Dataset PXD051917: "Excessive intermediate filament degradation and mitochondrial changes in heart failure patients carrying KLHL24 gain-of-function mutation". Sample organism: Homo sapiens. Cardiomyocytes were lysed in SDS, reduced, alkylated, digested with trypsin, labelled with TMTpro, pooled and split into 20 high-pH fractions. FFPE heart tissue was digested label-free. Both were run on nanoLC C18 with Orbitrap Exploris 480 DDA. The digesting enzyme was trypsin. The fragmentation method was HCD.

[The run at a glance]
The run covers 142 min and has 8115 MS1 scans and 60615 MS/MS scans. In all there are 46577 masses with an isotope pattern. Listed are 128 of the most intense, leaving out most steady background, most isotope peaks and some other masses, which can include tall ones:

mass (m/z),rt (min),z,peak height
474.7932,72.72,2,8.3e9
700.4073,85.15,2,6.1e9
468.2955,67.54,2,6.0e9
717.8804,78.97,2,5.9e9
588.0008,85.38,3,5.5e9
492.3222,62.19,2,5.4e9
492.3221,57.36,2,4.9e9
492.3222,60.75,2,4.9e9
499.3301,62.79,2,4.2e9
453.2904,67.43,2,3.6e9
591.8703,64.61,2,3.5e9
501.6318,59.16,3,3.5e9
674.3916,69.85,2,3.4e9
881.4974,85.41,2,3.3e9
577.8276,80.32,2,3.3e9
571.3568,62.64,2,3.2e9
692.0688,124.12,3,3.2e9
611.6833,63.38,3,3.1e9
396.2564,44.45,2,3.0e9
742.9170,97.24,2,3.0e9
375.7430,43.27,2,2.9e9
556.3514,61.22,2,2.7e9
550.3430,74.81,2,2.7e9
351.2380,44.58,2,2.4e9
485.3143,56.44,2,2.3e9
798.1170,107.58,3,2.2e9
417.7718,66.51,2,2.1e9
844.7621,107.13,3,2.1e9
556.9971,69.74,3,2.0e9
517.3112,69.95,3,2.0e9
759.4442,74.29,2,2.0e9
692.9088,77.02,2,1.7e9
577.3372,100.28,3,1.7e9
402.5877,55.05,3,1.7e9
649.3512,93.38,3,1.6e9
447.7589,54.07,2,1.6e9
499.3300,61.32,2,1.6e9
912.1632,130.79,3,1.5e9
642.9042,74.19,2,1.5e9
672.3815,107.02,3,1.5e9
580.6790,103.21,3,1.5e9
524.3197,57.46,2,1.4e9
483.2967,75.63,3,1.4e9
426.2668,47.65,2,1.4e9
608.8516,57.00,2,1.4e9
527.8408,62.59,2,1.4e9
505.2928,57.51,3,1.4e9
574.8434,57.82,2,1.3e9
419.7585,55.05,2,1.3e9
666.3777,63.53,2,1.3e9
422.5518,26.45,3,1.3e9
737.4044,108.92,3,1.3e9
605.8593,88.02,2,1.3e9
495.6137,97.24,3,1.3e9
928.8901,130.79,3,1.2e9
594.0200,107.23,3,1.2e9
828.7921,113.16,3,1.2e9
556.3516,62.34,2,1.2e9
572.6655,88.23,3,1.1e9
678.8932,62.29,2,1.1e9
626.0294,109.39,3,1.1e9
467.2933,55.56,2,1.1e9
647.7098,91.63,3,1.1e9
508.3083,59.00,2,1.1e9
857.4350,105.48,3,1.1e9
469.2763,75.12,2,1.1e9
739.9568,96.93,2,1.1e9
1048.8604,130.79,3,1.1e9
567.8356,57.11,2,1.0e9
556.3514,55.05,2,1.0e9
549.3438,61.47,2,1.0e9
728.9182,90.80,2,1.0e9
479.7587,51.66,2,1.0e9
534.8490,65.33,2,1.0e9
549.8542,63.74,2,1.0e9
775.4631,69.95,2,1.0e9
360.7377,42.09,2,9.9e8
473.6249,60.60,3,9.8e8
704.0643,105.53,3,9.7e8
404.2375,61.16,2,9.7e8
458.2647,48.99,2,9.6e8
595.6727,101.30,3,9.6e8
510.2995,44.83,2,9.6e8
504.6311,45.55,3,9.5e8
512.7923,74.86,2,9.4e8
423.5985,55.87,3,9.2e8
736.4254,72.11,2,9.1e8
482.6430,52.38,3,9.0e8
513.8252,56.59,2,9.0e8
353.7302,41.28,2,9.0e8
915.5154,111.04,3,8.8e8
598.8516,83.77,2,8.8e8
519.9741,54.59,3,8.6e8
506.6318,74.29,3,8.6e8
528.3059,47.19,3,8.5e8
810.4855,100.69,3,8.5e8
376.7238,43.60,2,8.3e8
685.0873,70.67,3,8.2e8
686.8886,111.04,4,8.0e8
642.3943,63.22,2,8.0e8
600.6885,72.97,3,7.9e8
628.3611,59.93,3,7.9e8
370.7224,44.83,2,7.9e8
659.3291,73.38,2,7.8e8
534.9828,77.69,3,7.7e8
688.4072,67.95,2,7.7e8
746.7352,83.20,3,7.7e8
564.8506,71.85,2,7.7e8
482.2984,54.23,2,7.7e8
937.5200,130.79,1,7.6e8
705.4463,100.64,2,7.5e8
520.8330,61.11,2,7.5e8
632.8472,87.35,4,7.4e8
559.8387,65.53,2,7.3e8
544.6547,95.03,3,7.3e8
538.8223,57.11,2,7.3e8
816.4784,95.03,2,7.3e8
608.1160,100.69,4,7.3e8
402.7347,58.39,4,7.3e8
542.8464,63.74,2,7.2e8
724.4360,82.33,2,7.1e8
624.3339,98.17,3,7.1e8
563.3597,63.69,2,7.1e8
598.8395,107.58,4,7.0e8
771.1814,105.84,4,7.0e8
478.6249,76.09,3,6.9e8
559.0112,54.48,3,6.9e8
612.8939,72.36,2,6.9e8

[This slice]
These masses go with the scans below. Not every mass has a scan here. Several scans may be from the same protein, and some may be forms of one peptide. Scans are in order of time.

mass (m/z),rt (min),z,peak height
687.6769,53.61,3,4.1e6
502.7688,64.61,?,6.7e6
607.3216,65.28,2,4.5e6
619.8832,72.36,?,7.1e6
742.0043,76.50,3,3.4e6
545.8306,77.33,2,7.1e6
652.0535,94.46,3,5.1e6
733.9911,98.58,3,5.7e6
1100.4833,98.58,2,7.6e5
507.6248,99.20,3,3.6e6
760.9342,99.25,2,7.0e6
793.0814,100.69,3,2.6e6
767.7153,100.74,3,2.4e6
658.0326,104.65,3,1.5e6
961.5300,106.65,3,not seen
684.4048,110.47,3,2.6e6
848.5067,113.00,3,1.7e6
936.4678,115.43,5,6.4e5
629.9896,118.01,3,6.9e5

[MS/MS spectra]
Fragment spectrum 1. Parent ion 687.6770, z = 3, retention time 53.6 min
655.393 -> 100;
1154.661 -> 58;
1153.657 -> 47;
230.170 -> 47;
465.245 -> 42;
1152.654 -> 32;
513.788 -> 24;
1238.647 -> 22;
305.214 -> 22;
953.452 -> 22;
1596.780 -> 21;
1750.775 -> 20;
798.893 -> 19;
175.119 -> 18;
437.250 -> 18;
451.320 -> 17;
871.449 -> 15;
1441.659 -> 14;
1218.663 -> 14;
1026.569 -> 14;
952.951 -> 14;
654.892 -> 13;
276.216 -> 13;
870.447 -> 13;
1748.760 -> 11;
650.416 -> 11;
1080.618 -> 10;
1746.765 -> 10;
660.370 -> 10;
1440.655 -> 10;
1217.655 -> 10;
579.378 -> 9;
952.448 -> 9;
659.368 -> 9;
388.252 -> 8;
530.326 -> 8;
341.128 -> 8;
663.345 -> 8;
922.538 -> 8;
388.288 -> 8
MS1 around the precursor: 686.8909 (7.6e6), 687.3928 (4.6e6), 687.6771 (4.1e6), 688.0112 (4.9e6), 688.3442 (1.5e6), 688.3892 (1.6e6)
Interpreted peaks: {"175.119": "y1", "1026.569": "y6", "513.788": "y6 2+", "1238.647": "y8", "1596.780": "y11", "798.893": "y11 2+", "465.245": "b1", "663.345": "b3", "437.250": "a1", "305.214": "cleaved tag"}
Best match: (tmtpro)-C(cam)PTC(cam)PDAC(cam)STK(tmtpro)R (0.90)
From: Integrin beta-5 (ITGB5, P18084)

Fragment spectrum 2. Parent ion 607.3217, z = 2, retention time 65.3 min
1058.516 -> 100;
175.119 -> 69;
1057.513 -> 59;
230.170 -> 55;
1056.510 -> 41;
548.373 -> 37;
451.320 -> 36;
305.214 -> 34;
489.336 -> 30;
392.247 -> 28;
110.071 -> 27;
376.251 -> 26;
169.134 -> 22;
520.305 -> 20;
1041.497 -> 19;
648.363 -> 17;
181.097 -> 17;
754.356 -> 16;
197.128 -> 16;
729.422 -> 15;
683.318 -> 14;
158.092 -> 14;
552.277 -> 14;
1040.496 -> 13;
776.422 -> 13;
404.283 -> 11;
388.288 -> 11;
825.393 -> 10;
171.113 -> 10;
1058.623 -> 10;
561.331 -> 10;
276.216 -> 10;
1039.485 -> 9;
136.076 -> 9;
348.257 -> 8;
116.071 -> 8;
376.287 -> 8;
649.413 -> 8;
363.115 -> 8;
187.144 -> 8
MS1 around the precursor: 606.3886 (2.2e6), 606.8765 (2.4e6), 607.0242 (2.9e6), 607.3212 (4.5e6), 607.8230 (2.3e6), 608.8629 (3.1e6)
Interpreted peaks: {"175.119": "y1", "392.247": "b1", "552.277": "b2", "683.318": "b3", "754.356": "b4", "825.393": "b5", "158.092": "y1-NH3", "305.214": "cleaved tag"}
Best match: (tmtpro)-SC(cam)MAATLR (0.99)
From: Nuclear RNA export factor 1 (NXF1, Q9UBU9)

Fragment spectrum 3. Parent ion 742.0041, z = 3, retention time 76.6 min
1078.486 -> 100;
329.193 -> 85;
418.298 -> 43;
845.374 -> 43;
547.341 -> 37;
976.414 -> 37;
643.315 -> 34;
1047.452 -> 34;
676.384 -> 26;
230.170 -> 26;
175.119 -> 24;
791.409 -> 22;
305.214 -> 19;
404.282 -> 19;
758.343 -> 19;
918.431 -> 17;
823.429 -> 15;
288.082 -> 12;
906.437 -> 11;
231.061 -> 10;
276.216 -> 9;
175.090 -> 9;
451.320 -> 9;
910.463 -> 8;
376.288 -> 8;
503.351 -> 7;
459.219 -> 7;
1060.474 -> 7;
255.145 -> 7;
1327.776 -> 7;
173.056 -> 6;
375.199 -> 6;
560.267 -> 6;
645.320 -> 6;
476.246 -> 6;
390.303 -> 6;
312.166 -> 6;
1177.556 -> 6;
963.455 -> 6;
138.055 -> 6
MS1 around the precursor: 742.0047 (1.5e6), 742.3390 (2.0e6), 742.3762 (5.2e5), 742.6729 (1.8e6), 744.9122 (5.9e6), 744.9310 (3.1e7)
Interpreted peaks: {"175.119": "y1", "329.193": "y3", "643.315": "y6", "758.343": "y7", "845.374": "y8", "976.414": "y9", "1047.452": "y10", "418.298": "b1", "547.341": "b2", "676.384": "b3", "791.409": "b4", "906.437": "b5", "963.455": "b6", "1078.486": "b7", "1177.556": "b8", "255.145": "y2-NH3", "312.166": "y3-NH3", "1060.474": "b7-H2O", "390.303": "a1", "173.056": "DG internal", "231.061": "DD internal", "288.082": "DDG internal", "305.214": "cleaved tag"}
Best match: (tmtpro)-LEEDDGDVAMSDAQDGPR (0.99)
From: Nuclear RNA export factor 1 (NXF1, Q9UBU9)

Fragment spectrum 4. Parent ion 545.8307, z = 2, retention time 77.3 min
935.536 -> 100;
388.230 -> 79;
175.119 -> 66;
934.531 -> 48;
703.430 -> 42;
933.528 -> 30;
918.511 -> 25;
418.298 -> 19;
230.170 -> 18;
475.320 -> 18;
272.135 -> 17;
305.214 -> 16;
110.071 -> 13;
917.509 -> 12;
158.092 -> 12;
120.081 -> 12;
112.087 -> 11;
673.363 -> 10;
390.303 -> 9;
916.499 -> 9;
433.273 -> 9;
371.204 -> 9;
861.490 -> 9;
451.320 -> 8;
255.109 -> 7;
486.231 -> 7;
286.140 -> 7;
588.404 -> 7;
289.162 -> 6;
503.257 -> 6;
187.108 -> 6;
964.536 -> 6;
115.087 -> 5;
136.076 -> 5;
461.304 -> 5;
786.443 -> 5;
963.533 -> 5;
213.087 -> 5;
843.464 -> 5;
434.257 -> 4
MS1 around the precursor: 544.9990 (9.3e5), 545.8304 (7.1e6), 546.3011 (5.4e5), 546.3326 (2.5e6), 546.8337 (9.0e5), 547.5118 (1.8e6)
Interpreted peaks: {"175.119": "y1", "289.162": "y2", "388.230": "y3", "503.257": "y4", "673.363": "y6", "418.298": "b1", "475.320": "b2", "588.404": "b3", "703.430": "b4", "158.092": "y1-NH3", "272.135": "y2-NH3", "371.204": "y3-NH3", "486.231": "y4-NH3", "390.303": "a1", "286.140": "GID internal", "112.087": "imm R-NH3", "305.214": "cleaved tag"}
Best match: (tmtpro)-LGIDVNR (0.99)
From: Striatin-interacting protein 2 (STRIP2, Q9ULQ0)

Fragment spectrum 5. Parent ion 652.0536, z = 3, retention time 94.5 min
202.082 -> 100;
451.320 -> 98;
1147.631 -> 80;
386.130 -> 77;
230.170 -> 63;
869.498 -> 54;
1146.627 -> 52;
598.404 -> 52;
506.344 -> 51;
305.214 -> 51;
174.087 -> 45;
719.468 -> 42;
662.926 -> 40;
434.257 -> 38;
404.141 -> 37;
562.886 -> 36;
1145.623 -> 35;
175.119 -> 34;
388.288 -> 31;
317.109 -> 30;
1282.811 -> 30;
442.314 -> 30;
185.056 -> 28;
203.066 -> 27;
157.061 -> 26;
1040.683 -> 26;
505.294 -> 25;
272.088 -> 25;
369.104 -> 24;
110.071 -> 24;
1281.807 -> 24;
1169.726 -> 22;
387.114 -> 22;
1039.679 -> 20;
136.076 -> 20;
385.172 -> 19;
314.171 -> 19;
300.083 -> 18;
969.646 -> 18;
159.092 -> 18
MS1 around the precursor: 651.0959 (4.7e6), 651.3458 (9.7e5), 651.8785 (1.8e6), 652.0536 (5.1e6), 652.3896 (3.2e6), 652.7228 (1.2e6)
Interpreted peaks: {"451.320": "y1", "442.314": "y2 2+", "506.344": "y3 2+", "562.886": "y4 2+", "598.404": "y5 2+", "662.926": "y6 2+", "719.468": "y7 2+", "202.082": "b2", "317.109": "b3", "404.141": "b4", "185.056": "b2-NH3", "300.083": "b3-NH3", "386.130": "b4-H2O", "387.114": "b4-NH3", "174.087": "a2", "203.066": "SD internal", "314.171": "LEA internal", "305.214": "cleaved tag"}
Best match: NSDSILEAIQK(tmtpro)K(tmtpro) (0.99)
From: NADH dehydrogenase [ubiquinone] flavoprotein 2, mitochondrial (NDUFV2, P19404)

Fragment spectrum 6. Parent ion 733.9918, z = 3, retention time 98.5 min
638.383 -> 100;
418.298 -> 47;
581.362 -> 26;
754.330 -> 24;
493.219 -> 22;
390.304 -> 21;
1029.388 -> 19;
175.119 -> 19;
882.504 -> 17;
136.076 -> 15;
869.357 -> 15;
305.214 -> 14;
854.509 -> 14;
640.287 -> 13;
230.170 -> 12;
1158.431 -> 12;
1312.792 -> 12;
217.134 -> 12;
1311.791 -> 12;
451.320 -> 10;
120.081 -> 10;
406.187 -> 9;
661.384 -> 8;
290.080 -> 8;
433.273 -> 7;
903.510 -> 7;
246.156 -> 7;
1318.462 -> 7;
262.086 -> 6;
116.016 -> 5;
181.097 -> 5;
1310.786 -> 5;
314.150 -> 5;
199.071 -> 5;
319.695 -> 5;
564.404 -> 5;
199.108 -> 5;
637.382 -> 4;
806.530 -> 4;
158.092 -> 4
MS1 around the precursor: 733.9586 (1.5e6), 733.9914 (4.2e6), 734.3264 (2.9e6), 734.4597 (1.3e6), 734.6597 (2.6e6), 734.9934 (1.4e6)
Interpreted peaks: {"175.119": "y1", "246.156": "y2", "406.187": "y3", "493.219": "y4", "640.287": "y5", "754.330": "y6", "869.357": "y7", "1029.388": "y8", "1158.431": "y9", "1318.462": "y10", "418.298": "b1", "581.362": "b2", "638.383": "b3", "882.504": "b5", "158.092": "y1-NH3", "390.304": "a1", "854.509": "a5", "262.086": "C(cam)E-CO internal", "290.080": "C(cam)E internal", "120.081": "imm F", "136.076": "imm Y", "305.214": "cleaved tag"}
Best match: (tmtpro)-IYGPFC(cam)EC(cam)DNFSC(cam)AR (0.99)
From: Integrin beta-5 (ITGB5, P18084)

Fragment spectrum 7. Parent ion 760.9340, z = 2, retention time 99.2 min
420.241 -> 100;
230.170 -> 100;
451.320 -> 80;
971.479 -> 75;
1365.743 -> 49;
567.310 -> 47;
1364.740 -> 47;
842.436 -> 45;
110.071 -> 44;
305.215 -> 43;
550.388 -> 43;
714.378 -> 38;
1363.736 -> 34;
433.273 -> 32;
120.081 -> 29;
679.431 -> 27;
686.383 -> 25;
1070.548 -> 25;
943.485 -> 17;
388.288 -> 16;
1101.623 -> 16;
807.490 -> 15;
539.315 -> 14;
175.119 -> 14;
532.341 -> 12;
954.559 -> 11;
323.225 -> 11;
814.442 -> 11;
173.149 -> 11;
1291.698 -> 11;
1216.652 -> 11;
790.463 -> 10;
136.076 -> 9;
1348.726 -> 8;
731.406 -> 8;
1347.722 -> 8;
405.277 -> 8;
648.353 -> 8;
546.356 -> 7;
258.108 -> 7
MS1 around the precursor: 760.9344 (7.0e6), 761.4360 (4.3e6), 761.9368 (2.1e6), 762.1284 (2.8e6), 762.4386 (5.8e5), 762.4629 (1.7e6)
Interpreted peaks: {"451.320": "y1", "550.388": "y2", "679.431": "y3", "807.490": "y4", "954.559": "y5", "1101.623": "y6", "420.241": "b1", "567.310": "b2", "714.378": "b3", "842.436": "b4", "971.479": "b5", "1070.548": "b6", "790.463": "y4-NH3", "539.315": "a2", "686.383": "a3", "814.442": "a4", "943.485": "a5", "258.108": "QE internal", "120.081": "imm F", "305.215": "cleaved tag"}
Best match: (tmtpro)-DFFQEVK(tmtpro) (0.99)
From: Thioredoxin domain-containing protein 9 (TXNDC9, O14530)

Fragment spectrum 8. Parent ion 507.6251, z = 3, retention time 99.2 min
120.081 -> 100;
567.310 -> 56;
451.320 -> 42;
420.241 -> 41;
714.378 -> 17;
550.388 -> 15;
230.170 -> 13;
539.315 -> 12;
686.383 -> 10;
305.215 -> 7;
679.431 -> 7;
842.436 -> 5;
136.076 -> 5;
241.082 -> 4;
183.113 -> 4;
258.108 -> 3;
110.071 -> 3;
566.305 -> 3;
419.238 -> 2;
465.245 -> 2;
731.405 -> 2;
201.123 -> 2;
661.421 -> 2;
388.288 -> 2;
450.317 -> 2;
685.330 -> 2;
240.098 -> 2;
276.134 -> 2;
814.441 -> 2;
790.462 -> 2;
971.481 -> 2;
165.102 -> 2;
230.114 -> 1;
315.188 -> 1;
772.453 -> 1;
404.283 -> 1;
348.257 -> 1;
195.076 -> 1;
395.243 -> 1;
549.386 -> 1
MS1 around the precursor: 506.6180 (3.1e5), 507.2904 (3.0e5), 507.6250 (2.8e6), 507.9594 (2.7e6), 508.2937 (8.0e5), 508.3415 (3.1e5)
The same neutral mass as scan 7, in a different charge state and at about the same time. Recurring here: that scan's b1, b2, b3, b4, b5, y1, y2 and y3.
Interpreted peaks: {"451.320": "y1", "550.388": "y2", "679.431": "y3", "420.241": "b1", "567.310": "b2", "714.378": "b3", "842.436": "b4", "971.481": "b5", "661.421": "y3-H2O", "790.462": "y4-NH3", "395.243": "y4-H2O 2+", "539.315": "a2", "686.383": "a3", "814.441": "a4", "230.114": "QE-CO internal", "240.098": "QE-H2O internal", "258.108": "QE internal", "276.134": "FQ internal", "120.081": "imm F", "305.215": "cleaved tag"}
Best match: (tmtpro)-DFFQEVK(tmtpro) (0.99)
From: Thioredoxin domain-containing protein 9 (TXNDC9, O14530)

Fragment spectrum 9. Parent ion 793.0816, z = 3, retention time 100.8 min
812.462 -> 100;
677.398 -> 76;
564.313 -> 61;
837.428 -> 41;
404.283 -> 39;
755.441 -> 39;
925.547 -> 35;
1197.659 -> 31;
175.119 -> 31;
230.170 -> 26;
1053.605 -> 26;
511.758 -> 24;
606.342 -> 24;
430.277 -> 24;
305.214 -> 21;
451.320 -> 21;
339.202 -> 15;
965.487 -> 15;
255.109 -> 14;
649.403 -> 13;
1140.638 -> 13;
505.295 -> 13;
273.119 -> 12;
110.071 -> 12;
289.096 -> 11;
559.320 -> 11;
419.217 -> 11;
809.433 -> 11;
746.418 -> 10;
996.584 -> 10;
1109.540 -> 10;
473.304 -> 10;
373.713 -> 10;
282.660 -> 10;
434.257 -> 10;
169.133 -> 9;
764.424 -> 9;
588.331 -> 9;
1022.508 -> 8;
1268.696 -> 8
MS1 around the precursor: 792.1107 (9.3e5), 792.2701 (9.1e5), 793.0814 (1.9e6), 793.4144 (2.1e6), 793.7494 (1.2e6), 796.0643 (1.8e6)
Interpreted peaks: {"175.119": "y1", "430.277": "y4", "559.320": "y5", "755.441": "y7", "812.462": "y8", "925.547": "y9", "996.584": "y10", "1053.605": "y11", "1140.638": "y12", "1197.659": "y13", "1268.696": "y14", "404.283": "b1", "564.313": "b2", "677.398": "b3", "837.428": "b4", "965.487": "b5", "1022.508": "b6", "1109.540": "b7", "649.403": "a3", "809.433": "a4", "255.109": "QGS-H2O internal", "273.119": "QGS internal", "289.096": "C(cam)Q internal", "339.202": "AIGP internal", "305.214": "cleaved tag"}
Best match: (tmtpro)-VC(cam)LC(cam)QGSAGSGAIGPVEAAIR (0.99)
From: BolA-like protein 1 (BOLA1, Q9Y3E2)

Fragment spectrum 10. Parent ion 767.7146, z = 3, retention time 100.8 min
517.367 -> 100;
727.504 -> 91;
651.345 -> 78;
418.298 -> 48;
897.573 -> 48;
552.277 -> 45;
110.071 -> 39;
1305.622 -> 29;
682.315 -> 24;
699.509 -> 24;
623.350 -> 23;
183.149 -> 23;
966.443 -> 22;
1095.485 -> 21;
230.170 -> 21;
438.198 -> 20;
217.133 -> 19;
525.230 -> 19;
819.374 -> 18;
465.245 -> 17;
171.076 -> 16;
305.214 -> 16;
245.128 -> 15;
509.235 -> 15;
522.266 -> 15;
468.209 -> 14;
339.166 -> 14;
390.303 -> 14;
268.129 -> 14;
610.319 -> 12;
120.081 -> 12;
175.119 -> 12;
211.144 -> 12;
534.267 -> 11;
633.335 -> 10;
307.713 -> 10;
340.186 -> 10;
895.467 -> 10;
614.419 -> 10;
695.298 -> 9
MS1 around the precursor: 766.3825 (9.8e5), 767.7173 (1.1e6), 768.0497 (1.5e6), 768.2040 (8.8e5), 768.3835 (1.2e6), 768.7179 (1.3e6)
Interpreted peaks: {"175.119": "y1", "682.315": "y5", "819.374": "y6", "966.443": "y7", "1095.485": "y8", "1305.622": "y10", "465.245": "b1", "552.277": "b2", "651.345": "b3", "895.467": "b5", "534.267": "b2-H2O", "633.335": "b3-H2O", "623.350": "a3", "340.186": "PIE internal", "110.071": "imm H", "120.081": "imm F", "305.214": "cleaved tag"}
Best match: (tmtpro)-C(cam)SVPFTPIEFHYENTR (0.99)
From: Nuclear RNA export factor 1 (NXF1, Q9UBU9)

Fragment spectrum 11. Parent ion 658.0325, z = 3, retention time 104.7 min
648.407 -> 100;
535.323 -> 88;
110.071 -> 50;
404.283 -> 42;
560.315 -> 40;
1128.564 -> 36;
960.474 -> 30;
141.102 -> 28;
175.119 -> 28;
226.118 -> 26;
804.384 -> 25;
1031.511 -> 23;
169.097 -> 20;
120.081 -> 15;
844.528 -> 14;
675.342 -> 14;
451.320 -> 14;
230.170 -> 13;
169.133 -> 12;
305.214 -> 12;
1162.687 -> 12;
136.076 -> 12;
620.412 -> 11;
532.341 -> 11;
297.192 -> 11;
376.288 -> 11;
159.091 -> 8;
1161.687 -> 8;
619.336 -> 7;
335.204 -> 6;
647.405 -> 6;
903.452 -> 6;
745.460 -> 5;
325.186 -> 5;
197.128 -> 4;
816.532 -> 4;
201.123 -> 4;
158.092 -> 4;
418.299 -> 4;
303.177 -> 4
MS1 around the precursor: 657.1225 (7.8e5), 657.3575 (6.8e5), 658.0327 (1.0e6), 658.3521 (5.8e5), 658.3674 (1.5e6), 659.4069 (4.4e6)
Interpreted peaks: {"175.119": "y1", "560.315": "y5", "675.342": "y6", "804.384": "y7", "903.452": "y8", "960.474": "y9", "1031.511": "y10", "1128.564": "y11", "404.283": "b1", "535.323": "b2", "648.407": "b3", "745.460": "b4", "844.528": "b5", "158.092": "y1-NH3", "376.288": "a1", "620.412": "a3", "816.532": "a5", "141.102": "PA-CO internal", "169.097": "PA internal", "169.133": "PV-CO internal", "197.128": "PV internal", "201.123": "TV internal", "226.118": "PAG internal", "325.186": "VPAG internal", "305.214": "cleaved tag"}
Best match: (tmtpro)-VMIPVPAGVEDGQTVR (0.99)
From: DnaJ homolog subfamily A member 3, mitochondrial (DNAJA3, Q96EY1)

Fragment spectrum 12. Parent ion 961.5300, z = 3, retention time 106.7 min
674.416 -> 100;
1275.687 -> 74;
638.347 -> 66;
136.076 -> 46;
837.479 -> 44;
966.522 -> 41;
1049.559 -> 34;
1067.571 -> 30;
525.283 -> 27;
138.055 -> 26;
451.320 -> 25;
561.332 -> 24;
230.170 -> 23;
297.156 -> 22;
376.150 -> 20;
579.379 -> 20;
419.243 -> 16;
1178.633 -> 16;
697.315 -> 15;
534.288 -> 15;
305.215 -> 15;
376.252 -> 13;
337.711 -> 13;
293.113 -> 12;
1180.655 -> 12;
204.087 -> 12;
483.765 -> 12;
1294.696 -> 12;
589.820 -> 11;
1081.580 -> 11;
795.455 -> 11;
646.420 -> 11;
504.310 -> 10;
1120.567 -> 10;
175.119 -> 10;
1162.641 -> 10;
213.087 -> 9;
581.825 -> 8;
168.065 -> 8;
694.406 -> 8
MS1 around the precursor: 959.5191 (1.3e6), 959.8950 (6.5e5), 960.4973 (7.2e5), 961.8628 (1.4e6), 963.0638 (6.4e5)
Interpreted peaks: {"451.320": "y1", "579.379": "y2", "694.406": "y3", "795.455": "y4", "1081.580": "y7", "1178.633": "y8", "589.820": "y8 2+", "1275.687": "y9", "638.347": "y9 2+", "376.252": "b1", "504.310": "b2", "561.332": "b3", "674.416": "b4", "837.479": "b5", "966.522": "b6", "1067.571": "b7", "1180.655": "b8", "1294.696": "b9", "1049.559": "b7-H2O", "1162.641": "b8-H2O", "646.420": "a4", "293.113": "YE internal", "136.076": "imm Y", "305.215": "cleaved tag"}
Best match: (tmtpro)-AQGLYETINVTIPPGTQTDQK(tmtpro) (0.99)
From: DnaJ homolog subfamily A member 3, mitochondrial (DNAJA3, Q96EY1)

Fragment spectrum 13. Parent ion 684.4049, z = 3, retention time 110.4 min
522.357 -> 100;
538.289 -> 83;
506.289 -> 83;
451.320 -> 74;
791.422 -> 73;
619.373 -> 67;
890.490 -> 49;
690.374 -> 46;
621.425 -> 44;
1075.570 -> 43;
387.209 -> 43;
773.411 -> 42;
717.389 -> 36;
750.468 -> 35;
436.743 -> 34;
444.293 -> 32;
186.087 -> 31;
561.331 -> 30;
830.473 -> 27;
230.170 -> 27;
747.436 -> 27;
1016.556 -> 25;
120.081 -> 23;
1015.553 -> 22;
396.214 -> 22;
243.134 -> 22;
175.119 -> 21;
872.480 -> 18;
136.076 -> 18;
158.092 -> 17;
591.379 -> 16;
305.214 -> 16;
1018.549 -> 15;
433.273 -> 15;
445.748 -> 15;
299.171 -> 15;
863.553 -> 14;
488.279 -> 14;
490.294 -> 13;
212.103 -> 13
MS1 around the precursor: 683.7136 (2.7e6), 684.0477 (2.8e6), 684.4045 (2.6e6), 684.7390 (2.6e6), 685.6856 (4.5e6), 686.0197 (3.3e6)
Interpreted peaks: {"451.320": "y1", "522.357": "y2", "621.425": "y3", "750.468": "y4", "863.553": "y5", "433.273": "b1", "490.294": "b2", "561.331": "b3", "690.374": "b4", "791.422": "b5", "890.490": "b6", "1018.549": "b7", "1075.570": "b8", "773.411": "b5-H2O", "872.480": "b6-H2O", "158.092": "QG-CO internal", "186.087": "QG internal", "243.134": "LE internal", "299.171": "QGL internal", "305.214": "cleaved tag"}
Best match: (tmtpro)-QGAETVQGLLEVAK(tmtpro) (0.99)
From: Nucleoside diphosphate phosphatase ENTPD5 (ENTPD5, O75356)

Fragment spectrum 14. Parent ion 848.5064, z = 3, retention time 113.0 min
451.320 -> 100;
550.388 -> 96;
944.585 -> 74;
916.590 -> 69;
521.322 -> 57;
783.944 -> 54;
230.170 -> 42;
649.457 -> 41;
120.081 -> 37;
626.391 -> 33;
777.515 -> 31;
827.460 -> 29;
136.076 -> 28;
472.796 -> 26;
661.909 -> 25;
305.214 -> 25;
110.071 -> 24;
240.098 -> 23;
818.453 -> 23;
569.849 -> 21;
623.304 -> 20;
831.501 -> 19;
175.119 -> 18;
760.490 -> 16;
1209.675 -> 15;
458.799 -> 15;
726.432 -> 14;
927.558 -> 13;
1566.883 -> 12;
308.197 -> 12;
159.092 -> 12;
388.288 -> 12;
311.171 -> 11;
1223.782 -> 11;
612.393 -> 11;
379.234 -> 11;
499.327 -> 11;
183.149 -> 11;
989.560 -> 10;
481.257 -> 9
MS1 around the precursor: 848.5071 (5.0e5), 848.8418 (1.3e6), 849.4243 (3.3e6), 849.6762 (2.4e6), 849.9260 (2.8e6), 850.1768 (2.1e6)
Interpreted peaks: {"451.320": "y1", "550.388": "y2", "649.457": "y3", "777.515": "y4", "831.501": "b5", "944.585": "b6", "472.796": "b6 2+", "521.322": "b7 2+", "569.849": "b8 2+", "626.391": "b9 2+", "661.909": "b10 2+", "726.432": "b11 2+", "1566.883": "b12", "783.944": "b12 2+", "827.460": "b13 2+", "760.490": "y4-NH3", "379.234": "b4-NH3 2+", "927.558": "b6-NH3", "818.453": "b13-H2O 2+", "916.590": "a6", "308.197": "LPP internal", "623.304": "PPLAED internal", "305.214": "cleaved tag"}
Best match: (tmtpro)-RAELGLPPLAEDSIQVVK(tmtpro) (0.99)
From: Striatin-interacting protein 2 (STRIP2, Q9ULQ0)

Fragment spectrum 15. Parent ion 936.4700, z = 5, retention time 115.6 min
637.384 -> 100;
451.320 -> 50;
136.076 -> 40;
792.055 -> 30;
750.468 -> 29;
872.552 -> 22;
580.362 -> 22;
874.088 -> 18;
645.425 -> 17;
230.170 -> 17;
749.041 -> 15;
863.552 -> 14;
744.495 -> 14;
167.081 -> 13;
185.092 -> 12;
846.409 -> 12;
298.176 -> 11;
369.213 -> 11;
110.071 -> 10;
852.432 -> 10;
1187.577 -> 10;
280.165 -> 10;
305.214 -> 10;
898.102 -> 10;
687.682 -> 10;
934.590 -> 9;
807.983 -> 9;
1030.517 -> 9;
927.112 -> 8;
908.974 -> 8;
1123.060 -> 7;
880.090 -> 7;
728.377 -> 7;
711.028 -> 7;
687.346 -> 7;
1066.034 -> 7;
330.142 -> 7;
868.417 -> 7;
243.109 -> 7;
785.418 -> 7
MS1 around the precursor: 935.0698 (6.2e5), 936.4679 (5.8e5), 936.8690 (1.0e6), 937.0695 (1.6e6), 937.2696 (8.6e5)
Interpreted peaks: {"451.320": "y1", "580.362": "y2", "637.384": "y3", "750.468": "y4", "863.552": "y5", "934.590": "y6", "645.425": "b4", "744.495": "b5", "872.552": "b6", "852.432": "b13 2+", "908.974": "b14 2+", "1030.517": "b16 2+", "687.346": "b16 3+", "1066.034": "b17 2+", "711.028": "b17 3+", "1123.060": "b18 2+", "749.041": "b18 3+", "1187.577": "b19 2+", "792.055": "b19 3+", "846.409": "b20 3+", "880.090": "b21 3+", "167.081": "PS-H2O internal", "185.092": "PS internal", "243.109": "NQ internal", "280.165": "PSL-H2O internal", "298.176": "PSL internal", "330.142": "SNQ internal", "369.213": "PSLA internal", "110.071": "imm H", "136.076": "imm Y", "305.214": "cleaved tag", "687.682": "b16 3+ M+1"}
Best match: (tmtpro)-LGGLVQPHDGQC(cam)HLNEANEYTASNQMDYPSLALLGEK(tmtpro) (0.90)
From: Integrin beta-5 (ITGB5, P18084)

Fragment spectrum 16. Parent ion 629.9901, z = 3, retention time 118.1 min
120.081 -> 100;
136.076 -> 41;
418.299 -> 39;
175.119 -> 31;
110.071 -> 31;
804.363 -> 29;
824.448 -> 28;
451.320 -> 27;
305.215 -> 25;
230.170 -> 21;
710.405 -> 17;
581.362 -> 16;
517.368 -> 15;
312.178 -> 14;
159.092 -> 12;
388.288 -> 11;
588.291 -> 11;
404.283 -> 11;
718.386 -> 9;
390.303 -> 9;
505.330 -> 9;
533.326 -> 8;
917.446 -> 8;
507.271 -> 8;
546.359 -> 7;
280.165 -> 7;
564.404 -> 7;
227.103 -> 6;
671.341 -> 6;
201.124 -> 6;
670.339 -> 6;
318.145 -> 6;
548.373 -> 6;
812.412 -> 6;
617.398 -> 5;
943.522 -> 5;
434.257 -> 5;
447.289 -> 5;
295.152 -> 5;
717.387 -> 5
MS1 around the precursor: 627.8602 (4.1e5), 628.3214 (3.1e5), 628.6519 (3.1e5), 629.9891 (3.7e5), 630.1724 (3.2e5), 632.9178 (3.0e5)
Interpreted peaks: {"175.119": "y1", "312.178": "y2", "588.291": "y4", "804.363": "y6", "917.446": "y7", "418.299": "b1", "581.362": "b2", "710.405": "b3", "824.448": "b4", "295.152": "y2-NH3", "390.303": "a1", "201.124": "IS internal", "110.071": "imm H", "120.081": "imm F", "136.076": "imm Y", "305.215": "cleaved tag"}
Best match: (tmtpro)-LYENFISEFEHR (0.99)
From: 26S proteasome non-ATPase regulatory subunit 13 (PSMD13, Q9UNM6)

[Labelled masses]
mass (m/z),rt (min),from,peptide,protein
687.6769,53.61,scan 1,(tmtpro)-C(cam)PTC(cam)PDAC(cam)STK(tmtpro)R,ITGB5
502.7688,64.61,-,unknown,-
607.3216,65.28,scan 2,(tmtpro)-SC(cam)MAATLR,NXF1
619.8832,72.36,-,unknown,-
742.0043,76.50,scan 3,(tmtpro)-LEEDDGDVAMSDAQDGPR,NXF1
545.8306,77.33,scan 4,(tmtpro)-LGIDVNR,STRIP2
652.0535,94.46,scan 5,NSDSILEAIQK(tmtpro)K(tmtpro),NDUFV2
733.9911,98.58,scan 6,(tmtpro)-IYGPFC(cam)EC(cam)DNFSC(cam)AR,ITGB5
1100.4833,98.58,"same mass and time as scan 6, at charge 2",(tmtpro)-IYGPFC(cam)EC(cam)DNFSC(cam)AR,ITGB5
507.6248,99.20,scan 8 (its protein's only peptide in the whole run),(tmtpro)-DFFQEVK(tmtpro),TXNDC9 (rests on one peptide)
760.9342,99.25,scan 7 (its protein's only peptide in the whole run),(tmtpro)-DFFQEVK(tmtpro),TXNDC9 (rests on one peptide)
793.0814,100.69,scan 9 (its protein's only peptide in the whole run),(tmtpro)-VC(cam)LC(cam)QGSAGSGAIGPVEAAIR,BOLA1 (rests on one peptide)
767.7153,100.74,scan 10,(tmtpro)-C(cam)SVPFTPIEFHYENTR,NXF1
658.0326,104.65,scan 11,(tmtpro)-VMIPVPAGVEDGQTVR,DNAJA3
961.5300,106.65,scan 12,(tmtpro)-AQGLYETINVTIPPGTQTDQK(tmtpro),DNAJA3
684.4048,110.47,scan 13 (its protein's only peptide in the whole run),(tmtpro)-QGAETVQGLLEVAK(tmtpro),ENTPD5 (rests on one peptide)
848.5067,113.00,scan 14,(tmtpro)-RAELGLPPLAEDSIQVVK(tmtpro),STRIP2
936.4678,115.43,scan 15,(tmtpro)-LGGLVQPHDGQC(cam)HLNEANEYTASNQMDYPSLALLGEK(tmtpro),ITGB5
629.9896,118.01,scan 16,(tmtpro)-LYENFISEFEHR,PSMD13

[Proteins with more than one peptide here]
- Scans 1, 6 and 15: 3 peptides of Integrin beta-5 (ITGB5, P18084). These scans cover residues 289-325, 543-557 and 628-639 of its 799 residues.
- Scans 2, 3 and 10: 3 peptides of Nuclear RNA export factor 1 (NXF1, Q9UBU9). These scans cover residues 52-69, 143-158 and 251-258 of its 619 residues.
- Scans 4 and 14: 2 peptides of Striatin-interacting protein 2 (STRIP2, Q9ULQ0). These scans cover residues 295-312 and 559-565 of its 834 residues.
- Scans 11 and 12: 2 peptides of DnaJ homolog subfamily A member 3, mitochondrial (DNAJA3, Q96EY1). These scans cover residues 304-319 and 365-385 of its 480 residues.